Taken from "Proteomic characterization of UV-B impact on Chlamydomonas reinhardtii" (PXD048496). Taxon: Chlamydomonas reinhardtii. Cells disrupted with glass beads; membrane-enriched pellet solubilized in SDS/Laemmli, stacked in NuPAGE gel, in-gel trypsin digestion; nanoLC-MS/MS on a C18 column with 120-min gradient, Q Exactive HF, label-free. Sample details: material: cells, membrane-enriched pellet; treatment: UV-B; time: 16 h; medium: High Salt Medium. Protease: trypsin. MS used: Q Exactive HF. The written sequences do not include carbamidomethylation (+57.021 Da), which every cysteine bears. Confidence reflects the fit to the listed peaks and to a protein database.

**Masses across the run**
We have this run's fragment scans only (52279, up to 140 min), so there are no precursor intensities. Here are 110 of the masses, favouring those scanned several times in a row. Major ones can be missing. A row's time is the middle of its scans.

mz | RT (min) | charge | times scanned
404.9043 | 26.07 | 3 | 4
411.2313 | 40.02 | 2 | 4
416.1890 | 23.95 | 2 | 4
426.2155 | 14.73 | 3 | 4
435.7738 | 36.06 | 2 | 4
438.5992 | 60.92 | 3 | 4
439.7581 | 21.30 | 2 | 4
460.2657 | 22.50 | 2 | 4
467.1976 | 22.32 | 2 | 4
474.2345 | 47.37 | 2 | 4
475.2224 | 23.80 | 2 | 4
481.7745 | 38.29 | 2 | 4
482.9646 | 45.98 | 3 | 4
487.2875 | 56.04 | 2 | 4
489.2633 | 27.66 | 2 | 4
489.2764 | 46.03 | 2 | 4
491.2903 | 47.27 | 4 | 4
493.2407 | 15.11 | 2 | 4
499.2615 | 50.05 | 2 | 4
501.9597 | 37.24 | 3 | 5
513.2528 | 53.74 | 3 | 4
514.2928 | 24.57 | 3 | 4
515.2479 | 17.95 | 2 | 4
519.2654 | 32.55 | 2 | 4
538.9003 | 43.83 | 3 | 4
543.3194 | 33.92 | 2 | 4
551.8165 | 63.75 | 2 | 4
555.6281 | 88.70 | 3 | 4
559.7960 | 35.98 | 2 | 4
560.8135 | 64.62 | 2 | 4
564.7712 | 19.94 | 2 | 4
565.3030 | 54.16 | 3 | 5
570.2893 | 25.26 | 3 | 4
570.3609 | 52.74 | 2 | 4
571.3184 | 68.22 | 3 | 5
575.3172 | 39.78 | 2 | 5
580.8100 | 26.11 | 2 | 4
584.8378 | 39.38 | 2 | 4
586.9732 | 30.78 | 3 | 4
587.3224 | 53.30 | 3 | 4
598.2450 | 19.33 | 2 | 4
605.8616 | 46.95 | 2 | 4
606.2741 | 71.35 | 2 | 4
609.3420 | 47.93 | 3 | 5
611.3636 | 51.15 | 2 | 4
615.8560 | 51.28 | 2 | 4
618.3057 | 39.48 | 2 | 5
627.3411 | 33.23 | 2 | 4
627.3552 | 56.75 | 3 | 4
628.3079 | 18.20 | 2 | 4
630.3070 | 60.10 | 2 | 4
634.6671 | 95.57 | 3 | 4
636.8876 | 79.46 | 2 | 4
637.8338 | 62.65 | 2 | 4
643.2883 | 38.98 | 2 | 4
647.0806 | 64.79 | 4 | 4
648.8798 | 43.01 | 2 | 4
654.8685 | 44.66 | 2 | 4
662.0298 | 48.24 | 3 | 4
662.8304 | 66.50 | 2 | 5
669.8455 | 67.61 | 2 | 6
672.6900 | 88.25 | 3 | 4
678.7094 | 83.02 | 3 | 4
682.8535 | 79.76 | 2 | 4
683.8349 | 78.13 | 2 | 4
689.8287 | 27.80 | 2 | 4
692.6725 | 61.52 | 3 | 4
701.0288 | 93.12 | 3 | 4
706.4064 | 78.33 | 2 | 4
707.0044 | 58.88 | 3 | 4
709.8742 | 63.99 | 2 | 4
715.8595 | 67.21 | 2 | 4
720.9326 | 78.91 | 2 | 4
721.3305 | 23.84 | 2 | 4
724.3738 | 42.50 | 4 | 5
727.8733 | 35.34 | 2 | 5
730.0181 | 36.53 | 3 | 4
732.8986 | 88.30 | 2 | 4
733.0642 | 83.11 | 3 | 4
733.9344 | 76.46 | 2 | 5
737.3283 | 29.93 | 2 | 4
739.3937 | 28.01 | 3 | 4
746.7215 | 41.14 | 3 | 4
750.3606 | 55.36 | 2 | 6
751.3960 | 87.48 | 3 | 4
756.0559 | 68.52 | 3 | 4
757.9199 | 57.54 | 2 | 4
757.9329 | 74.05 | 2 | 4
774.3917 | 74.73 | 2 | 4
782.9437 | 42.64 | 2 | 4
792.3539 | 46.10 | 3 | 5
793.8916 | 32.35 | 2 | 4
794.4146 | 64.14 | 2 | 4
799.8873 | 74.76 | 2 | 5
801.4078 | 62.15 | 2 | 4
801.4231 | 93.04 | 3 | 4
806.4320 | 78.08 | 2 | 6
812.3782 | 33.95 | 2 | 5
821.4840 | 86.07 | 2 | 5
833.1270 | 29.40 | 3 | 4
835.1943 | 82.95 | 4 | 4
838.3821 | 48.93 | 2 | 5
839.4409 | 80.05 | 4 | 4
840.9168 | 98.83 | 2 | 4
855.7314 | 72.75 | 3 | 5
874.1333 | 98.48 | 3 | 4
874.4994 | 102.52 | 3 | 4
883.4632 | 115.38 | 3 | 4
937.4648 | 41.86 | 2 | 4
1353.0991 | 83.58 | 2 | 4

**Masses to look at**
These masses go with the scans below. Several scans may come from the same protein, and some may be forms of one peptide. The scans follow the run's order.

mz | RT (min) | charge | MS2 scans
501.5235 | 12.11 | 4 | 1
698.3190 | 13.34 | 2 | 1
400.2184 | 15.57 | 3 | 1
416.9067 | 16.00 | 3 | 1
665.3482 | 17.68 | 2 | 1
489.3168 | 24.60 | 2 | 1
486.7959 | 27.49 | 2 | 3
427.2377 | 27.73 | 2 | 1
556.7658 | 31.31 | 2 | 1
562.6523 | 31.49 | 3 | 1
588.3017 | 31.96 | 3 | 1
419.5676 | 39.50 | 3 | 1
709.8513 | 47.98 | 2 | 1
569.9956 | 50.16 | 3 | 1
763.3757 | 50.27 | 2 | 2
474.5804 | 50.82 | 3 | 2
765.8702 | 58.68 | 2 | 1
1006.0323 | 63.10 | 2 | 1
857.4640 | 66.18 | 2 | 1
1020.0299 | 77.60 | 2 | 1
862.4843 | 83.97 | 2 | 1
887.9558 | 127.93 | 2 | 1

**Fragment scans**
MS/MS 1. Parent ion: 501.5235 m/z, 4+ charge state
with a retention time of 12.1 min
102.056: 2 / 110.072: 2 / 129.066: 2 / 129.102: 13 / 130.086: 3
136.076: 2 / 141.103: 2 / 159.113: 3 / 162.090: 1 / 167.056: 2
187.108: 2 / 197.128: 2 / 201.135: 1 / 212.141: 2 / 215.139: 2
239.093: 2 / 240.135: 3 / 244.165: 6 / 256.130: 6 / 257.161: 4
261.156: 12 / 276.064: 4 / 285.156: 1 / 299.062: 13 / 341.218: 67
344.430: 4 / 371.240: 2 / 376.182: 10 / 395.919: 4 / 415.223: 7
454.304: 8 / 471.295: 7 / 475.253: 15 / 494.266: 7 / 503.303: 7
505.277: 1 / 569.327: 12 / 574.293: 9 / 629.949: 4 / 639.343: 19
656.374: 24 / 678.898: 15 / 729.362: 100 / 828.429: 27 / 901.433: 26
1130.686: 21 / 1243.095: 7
Ions assigned:
261.156	y2
376.182	y3
475.253	y4
257.161	b2
471.295	b4
656.374	b6
129.102	y1-H2O
130.086	y1-NH3
901.433	y8-NH3
240.135	b2-NH3
639.343	b6-NH3
285.156	int(ANV)
415.223	int(ESVV)
102.056	immonium E
Top hit: KQTIANVTTKQESVVDNK
Estimated confidence: fairly confident
Source protein: a variant or close relative of Small ribosomal subunit protein uS3c (rps3, Q08365)
Further peaks fit a co-eluting peptide: SSVCDIPPK (2+, m/z 501.75): y2 244.165, y3 341.218, y4 454.304, y5 569.327, y6 729.362, y7 828.429

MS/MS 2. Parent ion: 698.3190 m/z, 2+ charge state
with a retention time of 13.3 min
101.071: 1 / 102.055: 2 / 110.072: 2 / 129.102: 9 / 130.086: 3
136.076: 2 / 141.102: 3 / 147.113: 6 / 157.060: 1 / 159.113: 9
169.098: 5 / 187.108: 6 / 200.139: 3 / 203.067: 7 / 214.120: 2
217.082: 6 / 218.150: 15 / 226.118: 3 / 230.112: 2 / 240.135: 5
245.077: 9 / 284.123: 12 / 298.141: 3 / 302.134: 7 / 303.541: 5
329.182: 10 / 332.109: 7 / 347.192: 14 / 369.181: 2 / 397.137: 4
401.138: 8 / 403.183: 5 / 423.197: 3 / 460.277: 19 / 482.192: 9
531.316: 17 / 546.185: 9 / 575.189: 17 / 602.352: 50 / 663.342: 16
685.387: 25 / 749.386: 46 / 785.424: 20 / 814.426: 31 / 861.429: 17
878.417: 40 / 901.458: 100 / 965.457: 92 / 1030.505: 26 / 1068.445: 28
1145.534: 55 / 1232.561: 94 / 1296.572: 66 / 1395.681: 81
Ions assigned:
147.113	y1
218.150	y2
347.192	y3
460.277	y4
531.316	y5
602.352	y6
749.386	y7
965.457	y9
1296.572	y12
187.108	b2
302.134	b3
129.102	y1-H2O
130.086	y1-NH3
200.139	y2-H2O
329.182	y3-H2O
685.387	y7-CH4SO
814.426	y8-CH4SO
901.458	y9-CH4SO
1030.505	y10-CH4SO
1145.534	y11-CH4SO
1232.561	y12-CH4SO
169.098	b2-H2O
284.123	b3-H2O
159.113	a2
203.067	int(SD)
217.082	int(ES)
245.077	int(DE)
332.109	int(SDE)
102.055	immonium E
Top hit: VSDESEM[Oxidation]AALEAK
Estimated confidence: confident
Source protein: peptidyl-tRNA hydrolase (CHLRE_17g747297v5, A0A2K3CS54)

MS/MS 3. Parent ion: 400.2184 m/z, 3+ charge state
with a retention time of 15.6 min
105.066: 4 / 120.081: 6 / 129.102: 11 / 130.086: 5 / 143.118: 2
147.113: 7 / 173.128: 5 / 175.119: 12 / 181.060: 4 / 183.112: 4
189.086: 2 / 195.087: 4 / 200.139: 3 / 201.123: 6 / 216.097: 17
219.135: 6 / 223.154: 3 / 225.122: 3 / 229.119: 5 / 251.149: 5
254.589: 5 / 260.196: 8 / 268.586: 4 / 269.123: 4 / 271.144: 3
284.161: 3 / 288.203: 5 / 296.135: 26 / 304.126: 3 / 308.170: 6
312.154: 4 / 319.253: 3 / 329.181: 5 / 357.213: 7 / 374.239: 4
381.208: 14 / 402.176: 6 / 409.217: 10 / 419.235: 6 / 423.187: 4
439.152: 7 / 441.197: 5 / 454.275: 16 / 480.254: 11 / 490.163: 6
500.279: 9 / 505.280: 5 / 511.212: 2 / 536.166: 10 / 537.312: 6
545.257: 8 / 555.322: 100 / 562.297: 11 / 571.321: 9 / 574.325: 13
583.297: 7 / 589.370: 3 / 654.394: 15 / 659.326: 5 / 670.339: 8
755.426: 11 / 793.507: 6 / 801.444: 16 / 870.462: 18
Ions assigned:
147.113	y1
260.196	y2
454.275	y4
555.322	y5
654.394	y6
870.462	y8
216.097	b2
329.181	b3
545.257	b5
129.102	y1-H2O
130.086	y1-NH3
537.312	y5-H2O
312.154	b3-NH3
296.135	int(TGH)
308.170	int(GHL)
409.217	int(TGHL)
Top hit: SQLDTVTGHLK
Estimated confidence: confident
Source protein: peptidyl-tRNA hydrolase (CHLRE_17g747297v5, A0A2K3CS54)

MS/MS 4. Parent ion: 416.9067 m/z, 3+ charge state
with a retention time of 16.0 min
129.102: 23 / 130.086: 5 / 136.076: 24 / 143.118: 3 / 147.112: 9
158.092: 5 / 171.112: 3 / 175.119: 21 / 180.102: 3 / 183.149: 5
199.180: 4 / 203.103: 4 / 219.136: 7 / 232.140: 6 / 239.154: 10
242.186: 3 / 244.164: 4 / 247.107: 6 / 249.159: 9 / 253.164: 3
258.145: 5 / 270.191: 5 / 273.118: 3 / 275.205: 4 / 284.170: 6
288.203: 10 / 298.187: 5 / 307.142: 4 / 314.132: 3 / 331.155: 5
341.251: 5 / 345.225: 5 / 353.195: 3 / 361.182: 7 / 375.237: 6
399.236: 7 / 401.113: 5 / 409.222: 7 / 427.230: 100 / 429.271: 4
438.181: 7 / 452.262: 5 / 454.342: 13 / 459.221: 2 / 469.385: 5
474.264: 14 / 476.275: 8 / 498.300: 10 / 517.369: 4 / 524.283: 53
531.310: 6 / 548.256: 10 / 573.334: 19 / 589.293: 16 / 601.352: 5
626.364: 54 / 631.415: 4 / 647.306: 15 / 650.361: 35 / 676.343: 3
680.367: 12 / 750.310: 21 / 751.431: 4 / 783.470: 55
Ions assigned:
147.112	y1
284.170	y2
498.300	y4
626.364	y6
476.275	y9 2+
298.187	b2
427.230	b3
524.283	b4
680.367	b6
129.102	y1-H2O
130.086	y1-NH3
409.222	b3-H2O
474.264	b9-H2O 2+
270.191	a2
399.236	a3
Top hit: [Formyl]-RLEPVGATLHK
Estimated confidence: leaning
Source protein: Reticulon-like protein (CHLRE_16g689087v5, A8JAH1), if the peptide is right

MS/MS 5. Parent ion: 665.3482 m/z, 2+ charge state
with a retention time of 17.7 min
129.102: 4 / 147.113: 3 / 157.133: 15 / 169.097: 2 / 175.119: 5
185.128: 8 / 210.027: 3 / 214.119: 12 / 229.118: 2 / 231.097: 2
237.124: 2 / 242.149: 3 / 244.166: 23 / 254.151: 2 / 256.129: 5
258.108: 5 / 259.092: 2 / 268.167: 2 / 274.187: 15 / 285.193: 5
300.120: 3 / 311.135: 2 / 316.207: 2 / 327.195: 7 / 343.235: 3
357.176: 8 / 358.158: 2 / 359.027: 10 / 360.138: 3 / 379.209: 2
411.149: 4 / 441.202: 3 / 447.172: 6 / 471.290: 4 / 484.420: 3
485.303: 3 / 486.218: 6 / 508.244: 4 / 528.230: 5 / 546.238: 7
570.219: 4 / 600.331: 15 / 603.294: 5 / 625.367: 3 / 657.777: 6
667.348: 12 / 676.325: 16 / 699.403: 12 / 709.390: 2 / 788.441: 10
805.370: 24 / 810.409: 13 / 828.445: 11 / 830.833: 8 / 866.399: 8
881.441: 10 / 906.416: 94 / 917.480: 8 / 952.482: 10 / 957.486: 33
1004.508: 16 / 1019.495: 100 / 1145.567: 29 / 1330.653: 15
Ions assigned:
147.113	y1
244.166	y2
343.235	y3
471.290	y4
600.331	y5
699.403	y6
828.445	y7
957.486	y8
1145.567	y10
185.128	b2
129.102	y1-H2O
254.151	b3-H2O
157.133	a2
357.176	int(VEQ)
358.158	int(EEV)
360.138	int(TEE)
447.172	int(STEE)
486.218	int(EVEQ)
Top hit: ALSTEEVEQVPK
Estimated confidence: confident
Source protein: NADH:flavin oxidoreductase/NADH oxidase N-terminal domain-containing protein (CHLRE_17g727300v5, A8J6R7)

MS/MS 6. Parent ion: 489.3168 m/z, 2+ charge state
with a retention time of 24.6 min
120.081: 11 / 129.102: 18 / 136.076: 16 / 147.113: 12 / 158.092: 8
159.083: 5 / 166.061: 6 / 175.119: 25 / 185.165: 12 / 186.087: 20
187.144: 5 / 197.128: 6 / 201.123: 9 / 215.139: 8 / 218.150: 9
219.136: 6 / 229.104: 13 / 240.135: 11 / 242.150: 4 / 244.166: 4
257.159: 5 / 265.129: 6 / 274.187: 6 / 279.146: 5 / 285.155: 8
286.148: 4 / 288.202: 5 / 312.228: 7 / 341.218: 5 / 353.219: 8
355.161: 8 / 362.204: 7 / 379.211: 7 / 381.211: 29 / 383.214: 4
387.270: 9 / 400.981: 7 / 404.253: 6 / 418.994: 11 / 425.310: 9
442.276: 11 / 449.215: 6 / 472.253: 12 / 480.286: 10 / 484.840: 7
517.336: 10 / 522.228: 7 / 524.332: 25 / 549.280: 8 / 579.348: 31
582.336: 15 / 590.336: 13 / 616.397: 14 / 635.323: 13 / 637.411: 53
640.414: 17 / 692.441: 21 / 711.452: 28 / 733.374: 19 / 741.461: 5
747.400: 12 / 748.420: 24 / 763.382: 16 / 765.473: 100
Ions assigned:
175.119	y1
274.187	y2
387.270	y3
524.332	y4
637.411	y5
765.473	y6
341.218	b3
158.092	y1-NH3
257.159	y2-NH3
185.165	a2
379.211	int(QLH)
Top hit: VIQLHLVR
Estimated confidence: confident
Source protein: Chalcone-flavonone isomerase family protein (CHLRE_12g517100v5, A0A2K3D3T8)

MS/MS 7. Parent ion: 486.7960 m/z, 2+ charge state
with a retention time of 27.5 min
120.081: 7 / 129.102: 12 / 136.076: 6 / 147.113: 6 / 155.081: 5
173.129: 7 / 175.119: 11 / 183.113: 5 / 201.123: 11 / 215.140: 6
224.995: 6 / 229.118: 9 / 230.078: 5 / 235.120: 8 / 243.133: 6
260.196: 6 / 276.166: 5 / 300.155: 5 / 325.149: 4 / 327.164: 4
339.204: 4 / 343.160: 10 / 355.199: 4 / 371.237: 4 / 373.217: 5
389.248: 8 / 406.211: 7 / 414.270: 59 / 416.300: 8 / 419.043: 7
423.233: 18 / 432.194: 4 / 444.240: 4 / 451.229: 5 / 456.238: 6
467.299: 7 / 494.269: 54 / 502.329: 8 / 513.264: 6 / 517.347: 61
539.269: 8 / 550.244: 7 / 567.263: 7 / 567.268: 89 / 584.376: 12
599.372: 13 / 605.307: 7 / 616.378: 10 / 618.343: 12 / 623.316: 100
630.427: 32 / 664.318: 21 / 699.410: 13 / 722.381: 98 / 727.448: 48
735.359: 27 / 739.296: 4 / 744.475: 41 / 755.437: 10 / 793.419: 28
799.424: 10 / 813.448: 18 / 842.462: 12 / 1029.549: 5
Ions assigned:
147.113	y1
416.300	y3
517.347	y4
630.427	y5
744.475	y6
229.118	b2
343.160	b3
456.238	b4
129.102	y1-H2O
727.448	y6-NH3
325.149	b3-H2O
201.123	a2
371.237	int(TLR)
Top hit: [Formyl]-SLNLTLRK
Estimated confidence: leaning
Other candidates: S[Formyl]LNLTLRK, doubtful
The site of the modification is ambiguous.
Source protein: Isopropylmalate dehydrogenase-like domain-containing protein (CHLRE_02g143250v5, A0A2K3E3Z0), if the peptide is right

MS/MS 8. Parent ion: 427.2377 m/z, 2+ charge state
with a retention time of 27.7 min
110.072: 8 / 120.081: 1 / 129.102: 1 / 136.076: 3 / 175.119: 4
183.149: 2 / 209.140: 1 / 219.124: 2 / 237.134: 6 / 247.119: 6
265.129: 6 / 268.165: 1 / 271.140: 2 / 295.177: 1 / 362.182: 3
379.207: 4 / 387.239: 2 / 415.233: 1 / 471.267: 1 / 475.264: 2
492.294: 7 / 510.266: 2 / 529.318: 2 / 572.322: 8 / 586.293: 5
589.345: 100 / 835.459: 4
Ions assigned:
175.119	y1
379.207	y3
492.294	y4
589.345	y5
295.177	y5 2+
265.129	b2
362.182	b3
475.264	b4
572.322	y5-NH3
247.119	b2-H2O
237.134	a2
268.165	int(PLG)
415.233	int(PLGF)
110.072	immonium H
120.081	immonium F
Top hit: [Formyl]-VHPLGFR
Estimated confidence: fairly confident
Source protein: Small ribosomal subunit protein uS3c (rps3, Q08365)

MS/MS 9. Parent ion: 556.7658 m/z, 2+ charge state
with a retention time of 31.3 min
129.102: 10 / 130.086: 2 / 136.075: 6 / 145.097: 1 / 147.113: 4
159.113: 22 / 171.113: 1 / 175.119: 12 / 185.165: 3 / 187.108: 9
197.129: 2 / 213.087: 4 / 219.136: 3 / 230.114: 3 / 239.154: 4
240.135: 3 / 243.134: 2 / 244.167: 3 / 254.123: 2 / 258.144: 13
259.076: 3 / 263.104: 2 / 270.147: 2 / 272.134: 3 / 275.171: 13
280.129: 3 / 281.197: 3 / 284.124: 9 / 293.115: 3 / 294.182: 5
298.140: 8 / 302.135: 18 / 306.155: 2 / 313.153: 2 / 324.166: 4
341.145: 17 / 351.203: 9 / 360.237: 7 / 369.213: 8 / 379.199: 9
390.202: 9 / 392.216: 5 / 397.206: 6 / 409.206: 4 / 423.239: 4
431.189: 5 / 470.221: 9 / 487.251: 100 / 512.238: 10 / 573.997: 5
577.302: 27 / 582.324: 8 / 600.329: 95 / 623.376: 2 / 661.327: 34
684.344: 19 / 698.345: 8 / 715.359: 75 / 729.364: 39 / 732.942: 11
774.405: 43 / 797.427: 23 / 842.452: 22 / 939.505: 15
Ions assigned:
147.113	y1
294.182	y2
409.206	y3
577.302	y5
187.108	b2
302.135	b3
129.102	y1-H2O
130.086	y1-NH3
284.124	b3-H2O
159.113	a2
Top hit: SVDSFPADFK
Estimated confidence: fairly confident
Source protein: Uncharacterized protein (CHLRE_03g177350v5, A8IDT3)

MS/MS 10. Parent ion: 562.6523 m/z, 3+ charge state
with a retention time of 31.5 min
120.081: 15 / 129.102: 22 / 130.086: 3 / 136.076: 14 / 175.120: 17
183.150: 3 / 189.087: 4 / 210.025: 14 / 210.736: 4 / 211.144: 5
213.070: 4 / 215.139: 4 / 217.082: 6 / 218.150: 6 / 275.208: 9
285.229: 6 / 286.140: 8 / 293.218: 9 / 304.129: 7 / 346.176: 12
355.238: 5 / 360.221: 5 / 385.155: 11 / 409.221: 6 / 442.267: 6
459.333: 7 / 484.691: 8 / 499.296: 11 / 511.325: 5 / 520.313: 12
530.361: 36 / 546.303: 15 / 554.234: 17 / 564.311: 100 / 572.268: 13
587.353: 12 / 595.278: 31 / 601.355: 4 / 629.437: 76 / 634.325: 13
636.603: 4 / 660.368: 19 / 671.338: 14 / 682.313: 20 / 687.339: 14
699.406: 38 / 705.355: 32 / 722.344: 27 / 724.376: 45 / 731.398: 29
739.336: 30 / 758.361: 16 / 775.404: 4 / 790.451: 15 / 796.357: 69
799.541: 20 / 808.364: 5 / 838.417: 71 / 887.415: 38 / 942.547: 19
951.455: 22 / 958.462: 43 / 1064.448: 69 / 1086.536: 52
Ions assigned:
275.208	y2
459.333	y4
530.361	y5
629.437	y6
799.541	y8
217.082	b2
758.361	b7
887.415	b8
958.462	b9
129.102	y1-H2O
130.086	y1-NH3
520.313	y10-H2O 2+
189.087	a2
Top hit: DTGLKNEEAVVAALKK
Estimated confidence: confident
Source protein: cGMP-dependent protein kinase (CPKG1, Q695H0)

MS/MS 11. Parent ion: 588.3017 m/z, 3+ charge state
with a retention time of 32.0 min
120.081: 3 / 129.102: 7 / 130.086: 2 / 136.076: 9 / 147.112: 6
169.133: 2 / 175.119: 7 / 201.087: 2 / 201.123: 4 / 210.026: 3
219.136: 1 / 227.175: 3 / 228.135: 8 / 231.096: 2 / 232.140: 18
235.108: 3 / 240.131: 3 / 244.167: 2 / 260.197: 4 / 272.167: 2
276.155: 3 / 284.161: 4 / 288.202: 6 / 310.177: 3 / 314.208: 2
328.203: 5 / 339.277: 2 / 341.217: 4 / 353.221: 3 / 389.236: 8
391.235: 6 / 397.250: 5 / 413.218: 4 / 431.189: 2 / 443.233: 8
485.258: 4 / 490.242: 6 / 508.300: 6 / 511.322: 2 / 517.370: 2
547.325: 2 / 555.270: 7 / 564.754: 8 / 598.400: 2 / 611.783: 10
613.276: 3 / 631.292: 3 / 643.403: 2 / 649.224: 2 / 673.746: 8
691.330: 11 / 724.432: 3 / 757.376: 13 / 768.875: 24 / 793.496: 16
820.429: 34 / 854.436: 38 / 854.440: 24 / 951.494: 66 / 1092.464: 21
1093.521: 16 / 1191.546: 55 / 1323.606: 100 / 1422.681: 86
Ions assigned:
175.119	y1
232.140	y2
1093.521	y9
611.783	y10 2+
1323.606	y11
1422.681	y12
228.135	b3
341.217	b4
757.376	b14-H2O 2+
314.208	int(LVT)
136.076	immonium Y
Top hit: GGLLVTECAYVRPDGR
Estimated confidence: fairly confident
Source protein: NADH:flavin oxidoreductase/NADH oxidase N-terminal domain-containing protein (CHLRE_17g727300v5, A8J6R7)

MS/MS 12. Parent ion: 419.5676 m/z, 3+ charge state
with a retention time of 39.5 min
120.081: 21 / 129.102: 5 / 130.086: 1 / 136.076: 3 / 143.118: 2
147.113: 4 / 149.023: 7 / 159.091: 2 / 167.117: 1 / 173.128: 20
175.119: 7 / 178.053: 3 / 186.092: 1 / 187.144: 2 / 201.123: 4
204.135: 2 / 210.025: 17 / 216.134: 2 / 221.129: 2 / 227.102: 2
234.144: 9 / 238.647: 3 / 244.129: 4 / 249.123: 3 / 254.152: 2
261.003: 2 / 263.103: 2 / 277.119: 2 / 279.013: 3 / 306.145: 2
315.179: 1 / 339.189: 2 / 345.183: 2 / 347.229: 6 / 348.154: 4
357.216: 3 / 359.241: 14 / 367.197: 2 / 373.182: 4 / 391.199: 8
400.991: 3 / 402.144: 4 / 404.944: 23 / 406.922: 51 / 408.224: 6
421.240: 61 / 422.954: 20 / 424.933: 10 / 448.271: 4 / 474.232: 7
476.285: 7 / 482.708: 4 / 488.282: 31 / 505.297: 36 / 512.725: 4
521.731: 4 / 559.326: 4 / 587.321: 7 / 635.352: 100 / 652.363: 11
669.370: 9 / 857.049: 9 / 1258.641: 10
Ions assigned:
147.113	y1
234.144	y2
347.229	y3
448.271	y4
505.297	y5
652.363	y6
244.129	b2
391.199	b3
129.102	y1-H2O
130.086	y1-NH3
227.102	b2-NH3
373.182	b3-H2O
587.321	b5-H2O
216.134	a2
306.145	int(TFG)
120.081	immonium F
Top hit: KDFITFGTLSK
Estimated confidence: confident
Source protein: Small ribosomal subunit protein uS3c (rps3, Q08365)

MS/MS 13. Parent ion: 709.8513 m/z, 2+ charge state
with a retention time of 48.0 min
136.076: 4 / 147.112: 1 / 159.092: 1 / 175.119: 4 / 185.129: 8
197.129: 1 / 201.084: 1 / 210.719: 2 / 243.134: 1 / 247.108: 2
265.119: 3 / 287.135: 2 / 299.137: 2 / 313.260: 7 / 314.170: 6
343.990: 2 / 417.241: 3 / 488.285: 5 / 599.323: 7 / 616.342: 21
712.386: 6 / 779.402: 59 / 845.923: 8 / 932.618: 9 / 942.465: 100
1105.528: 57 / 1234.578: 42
Ions assigned:
175.119	y1
417.241	y3
488.285	y4
616.342	y5
779.402	y6
942.465	y7
1105.528	y8
1234.578	y9
185.129	b2
314.170	b3
287.135	y2-NH3
599.323	y5-NH3
243.134	int(LE)
136.076	immonium Y
Top hit: ALEYYYQALER
Estimated confidence: confident
Source protein: Photosystem I assembly protein Ycf3 (ycf3, O20031)

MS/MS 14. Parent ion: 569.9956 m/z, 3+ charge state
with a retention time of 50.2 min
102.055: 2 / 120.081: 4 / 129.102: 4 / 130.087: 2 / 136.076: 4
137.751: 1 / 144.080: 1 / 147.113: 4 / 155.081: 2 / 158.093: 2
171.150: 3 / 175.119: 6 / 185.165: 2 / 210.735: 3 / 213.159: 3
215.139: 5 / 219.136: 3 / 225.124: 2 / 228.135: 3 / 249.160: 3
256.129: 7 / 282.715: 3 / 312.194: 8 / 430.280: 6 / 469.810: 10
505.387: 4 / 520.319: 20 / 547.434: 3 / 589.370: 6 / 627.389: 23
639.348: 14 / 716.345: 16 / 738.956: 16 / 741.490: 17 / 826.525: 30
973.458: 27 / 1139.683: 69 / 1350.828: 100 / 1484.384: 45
Ions assigned:
175.119	y1
826.525	y7
520.319	y9 2+
627.389	y11 2+
1350.828	y12
158.093	y1-NH3
225.124	b2-H2O
102.055	a1
215.139	a2
312.194	int(PLT)
Top hit: ELDPLTGRPTLQLVR
Estimated confidence: leaning
Source protein: Uncharacterized protein (CHLRE_13g578100v5, A0A2K3D060), if the peptide is right

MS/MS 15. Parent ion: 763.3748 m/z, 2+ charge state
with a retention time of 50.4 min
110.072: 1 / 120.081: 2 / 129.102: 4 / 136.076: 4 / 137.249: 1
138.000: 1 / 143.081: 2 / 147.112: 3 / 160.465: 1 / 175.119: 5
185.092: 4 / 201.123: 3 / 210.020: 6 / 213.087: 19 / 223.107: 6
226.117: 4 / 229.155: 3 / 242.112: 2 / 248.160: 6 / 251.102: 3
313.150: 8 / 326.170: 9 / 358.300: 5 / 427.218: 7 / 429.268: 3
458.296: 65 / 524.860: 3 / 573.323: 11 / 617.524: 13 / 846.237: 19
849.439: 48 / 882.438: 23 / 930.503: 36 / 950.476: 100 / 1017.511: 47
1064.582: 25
Ions assigned:
147.112	y1
248.160	y2
458.296	y4
573.323	y5
849.439	y7
950.476	y8
251.102	b2
129.102	y1-H2O
223.107	a2
185.092	int(SP)
213.087	int(PD)
326.170	int(PDI)
427.218	int(PDIT)
120.081	immonium F
136.076	immonium Y
Top hit: YSPDITFEDPITK
Estimated confidence: confident
Source protein: Uncharacterized protein (CHLRE_16g666550v5, A8JF62)

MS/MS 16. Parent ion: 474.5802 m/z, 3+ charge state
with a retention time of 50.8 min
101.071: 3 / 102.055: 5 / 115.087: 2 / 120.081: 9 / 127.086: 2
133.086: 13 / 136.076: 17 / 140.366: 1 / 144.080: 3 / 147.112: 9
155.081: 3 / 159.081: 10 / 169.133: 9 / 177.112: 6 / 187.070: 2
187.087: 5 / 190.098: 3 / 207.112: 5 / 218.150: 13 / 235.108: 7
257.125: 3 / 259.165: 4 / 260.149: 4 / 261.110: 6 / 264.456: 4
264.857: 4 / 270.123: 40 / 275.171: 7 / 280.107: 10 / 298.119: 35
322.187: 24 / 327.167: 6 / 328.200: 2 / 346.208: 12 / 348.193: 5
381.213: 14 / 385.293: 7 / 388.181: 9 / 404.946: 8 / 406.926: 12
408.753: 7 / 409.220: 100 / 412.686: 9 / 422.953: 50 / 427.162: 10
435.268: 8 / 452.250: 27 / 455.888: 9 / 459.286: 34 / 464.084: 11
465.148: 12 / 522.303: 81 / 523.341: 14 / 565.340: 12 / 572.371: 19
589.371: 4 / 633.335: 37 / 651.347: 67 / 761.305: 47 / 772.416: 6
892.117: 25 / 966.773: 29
Ions assigned:
147.112	y1
275.171	y2
346.208	y3
459.286	y4
572.371	y5
187.070	b2
101.071	immonium Q
102.055	immonium E
136.076	immonium Y
Top hit: DAQSGVEYLLAQK
Estimated confidence: fairly confident
Source protein: Chalcone-flavonone isomerase family protein (CHLRE_12g517100v5, A0A2K3D3T8)

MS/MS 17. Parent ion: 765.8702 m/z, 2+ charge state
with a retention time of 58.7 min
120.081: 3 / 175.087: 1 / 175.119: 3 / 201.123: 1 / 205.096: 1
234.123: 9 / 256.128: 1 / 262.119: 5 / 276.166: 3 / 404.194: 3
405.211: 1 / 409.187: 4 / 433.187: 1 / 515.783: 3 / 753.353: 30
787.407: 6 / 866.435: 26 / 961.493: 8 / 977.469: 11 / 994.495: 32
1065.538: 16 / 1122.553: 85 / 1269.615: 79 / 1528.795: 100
Ions assigned:
175.119	y1
276.166	y2
405.211	y3
753.353	y6
866.435	y7
994.495	y8
1065.538	y9
1122.553	y10
1269.615	y11
262.119	b2
409.187	b3
977.469	y8-NH3
234.123	a2
205.096	int(FG)
404.194	int(FGAQ)
120.081	immonium F
Top hit: NFFGAQINSFETR
Estimated confidence: confident
Source protein: glutaminase (CHLRE_03g167051v5, A0A2K3DWS8)

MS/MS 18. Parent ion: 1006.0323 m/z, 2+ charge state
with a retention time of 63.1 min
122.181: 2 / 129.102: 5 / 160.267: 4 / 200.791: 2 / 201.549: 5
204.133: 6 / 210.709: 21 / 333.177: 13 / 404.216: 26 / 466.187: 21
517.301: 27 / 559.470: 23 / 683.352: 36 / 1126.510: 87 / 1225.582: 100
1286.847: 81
Ions assigned:
204.133	y2
333.177	y3
404.216	y4
517.301	y5
1126.510	b10
1225.582	b11
129.102	y1-H2O
Top hit: RQEGDNIQNAVLGVIAEGK
Estimated confidence: fairly confident
Source protein: Isopropylmalate dehydrogenase-like domain-containing protein (CHLRE_02g143250v5, A0A2K3E3Z0)

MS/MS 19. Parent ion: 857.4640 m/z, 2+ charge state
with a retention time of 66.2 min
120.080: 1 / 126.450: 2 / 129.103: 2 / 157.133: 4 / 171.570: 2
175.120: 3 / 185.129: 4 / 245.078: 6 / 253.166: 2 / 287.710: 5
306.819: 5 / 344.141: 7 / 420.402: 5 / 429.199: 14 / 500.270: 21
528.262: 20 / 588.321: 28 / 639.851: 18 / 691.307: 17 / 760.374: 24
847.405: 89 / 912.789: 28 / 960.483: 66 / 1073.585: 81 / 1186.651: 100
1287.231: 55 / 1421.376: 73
Ions assigned:
175.120	y1
588.321	y4
760.374	y6
847.405	y7
960.483	y8
1073.585	y9
1186.651	y10
185.129	b2
429.199	b4
528.262	b5
157.133	a2
500.270	a5
245.078	int(ED)
Top hit: AIEDVLILSGDHLYR
Estimated confidence: confident
Source protein: Glucose-1-phosphate adenylyltransferase (CHLRE_13g567950v5, A0A2K3CZF3)

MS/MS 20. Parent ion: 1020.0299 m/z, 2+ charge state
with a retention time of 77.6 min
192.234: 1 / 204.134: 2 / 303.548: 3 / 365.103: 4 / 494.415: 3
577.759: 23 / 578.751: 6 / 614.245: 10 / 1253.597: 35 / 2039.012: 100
Ions assigned:
204.134	y2
614.245	b5
577.759	b10 2+
1253.597	b11
Top hit: [Formyl]-RQEGDNIQNAVLGVIAEGK
Estimated confidence: doubtful
Source protein: Isopropylmalate dehydrogenase-like domain-containing protein (CHLRE_02g143250v5, A0A2K3E3Z0), if the peptide is right

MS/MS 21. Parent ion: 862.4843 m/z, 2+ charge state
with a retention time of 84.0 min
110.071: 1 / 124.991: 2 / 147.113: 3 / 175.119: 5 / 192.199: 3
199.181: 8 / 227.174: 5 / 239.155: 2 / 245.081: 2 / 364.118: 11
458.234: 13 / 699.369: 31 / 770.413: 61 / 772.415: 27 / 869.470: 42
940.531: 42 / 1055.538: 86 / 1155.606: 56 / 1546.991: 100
Ions assigned:
175.119	y1
458.234	y4
699.369	y7
770.413	y8
869.470	y9
940.531	y10
1055.538	y11
227.174	b2
199.181	a2
Top hit: LLLETVDAVAAAVGPER
Estimated confidence: confident
Source protein: NADH:flavin oxidoreductase/NADH oxidase N-terminal domain-containing protein (CHLRE_17g727300v5, A8J6R7)

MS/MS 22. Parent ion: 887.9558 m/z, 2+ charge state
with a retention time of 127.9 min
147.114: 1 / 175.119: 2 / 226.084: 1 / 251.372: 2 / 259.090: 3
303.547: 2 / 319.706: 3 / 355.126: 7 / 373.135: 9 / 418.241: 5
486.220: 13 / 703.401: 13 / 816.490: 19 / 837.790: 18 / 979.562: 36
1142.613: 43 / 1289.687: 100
Ions assigned:
175.119	y1
418.241	y4
703.401	y7
816.490	y8
979.562	y9
1142.613	y10
1289.687	y11
259.090	b2
373.135	b3
486.220	b4
355.126	b3-H2O
Top hit: [Formyl]-TENIFYYLATIATAR
Estimated confidence: leaning
Source protein: Small ribosomal subunit protein uS3c (rps3, Q08365), if the peptide is right

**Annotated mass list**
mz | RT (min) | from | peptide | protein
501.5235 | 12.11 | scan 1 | KQTIANVTTKQESVVDNK | a variant or close relative of rps3
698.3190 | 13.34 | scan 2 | VSDESEM[Oxidation]AALEAK | peptidyl-tRNA hydrolase (A0A2K3CS54)
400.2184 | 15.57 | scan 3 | SQLDTVTGHLK | peptidyl-tRNA hydrolase (A0A2K3CS54)
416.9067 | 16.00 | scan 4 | [Formyl]-RLEPVGATLHK (uncertain) | Reticulon-like protein (A8JAH1), if the peptide is right
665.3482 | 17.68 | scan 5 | ALSTEEVEQVPK | NADH:flavin oxidoreductase/NADH oxidase N-terminal domain-containing protein (A8J6R7)
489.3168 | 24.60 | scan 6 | VIQLHLVR | Chalcone-flavonone isomerase family protein (A0A2K3D3T8)
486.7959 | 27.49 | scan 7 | [Formyl]-SLNLTLRK (uncertain) | Isopropylmalate dehydrogenase-like domain-containing protein (A0A2K3E3Z0), if the peptide is right
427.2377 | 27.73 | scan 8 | [Formyl]-VHPLGFR | rps3
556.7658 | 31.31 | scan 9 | SVDSFPADFK | Uncharacterized protein (A8IDT3)
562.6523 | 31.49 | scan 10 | DTGLKNEEAVVAALKK | CPKG1
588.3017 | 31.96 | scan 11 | GGLLVTECAYVRPDGR | NADH:flavin oxidoreductase/NADH oxidase N-terminal domain-containing protein (A8J6R7)
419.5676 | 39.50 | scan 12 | KDFITFGTLSK | rps3
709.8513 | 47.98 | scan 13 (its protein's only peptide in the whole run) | ALEYYYQALER | ycf3 (rests on one peptide)
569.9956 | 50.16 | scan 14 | ELDPLTGRPTLQLVR (uncertain) | Uncharacterized protein (A0A2K3D060), if the peptide is right
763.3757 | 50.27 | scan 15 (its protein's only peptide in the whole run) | YSPDITFEDPITK | Uncharacterized protein (A8JF62) (rests on one peptide)
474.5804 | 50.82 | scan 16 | DAQSGVEYLLAQK | Chalcone-flavonone isomerase family protein (A0A2K3D3T8)
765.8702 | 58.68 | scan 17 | NFFGAQINSFETR | glutaminase (A0A2K3DWS8)
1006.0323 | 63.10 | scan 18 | RQEGDNIQNAVLGVIAEGK | Isopropylmalate dehydrogenase-like domain-containing protein (A0A2K3E3Z0)
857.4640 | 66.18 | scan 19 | AIEDVLILSGDHLYR | Glucose-1-phosphate adenylyltransferase (A0A2K3CZF3)
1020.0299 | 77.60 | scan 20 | [Formyl]-RQEGDNIQNAVLGVIAEGK (only a guess) | Isopropylmalate dehydrogenase-like domain-containing protein (A0A2K3E3Z0), if the peptide is right
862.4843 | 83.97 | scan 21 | LLLETVDAVAAAVGPER | NADH:flavin oxidoreductase/NADH oxidase N-terminal domain-containing protein (A8J6R7)
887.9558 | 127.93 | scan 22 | [Formyl]-TENIFYYLATIATAR (uncertain) | rps3, if the peptide is right

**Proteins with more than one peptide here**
- Scans 1, 8 and 12: 3 peptides of Small ribosomal subunit protein uS3c (rps3, Q08365) or of its close relatives. Scan 22 may belong here too.
- Scans 2 and 3: 2 peptides of peptidyl-tRNA hydrolase (CHLRE_17g747297v5, A0A2K3CS54). These scans cover residues 130-142 and 177-187 of its 189 residues.
- Scans 5, 11 and 21: 3 peptides of NADH:flavin oxidoreductase/NADH oxidase N-terminal domain-containing protein (CHLRE_17g727300v5, A8J6R7). These scans cover residues 57-72, 151-162 and 215-231 of its 391 residues.
- Scans 6 and 16: 2 peptides of Chalcone-flavonone isomerase family protein (CHLRE_12g517100v5, A0A2K3D3T8). These scans cover residues 47-59 and 128-135 of its 261 residues.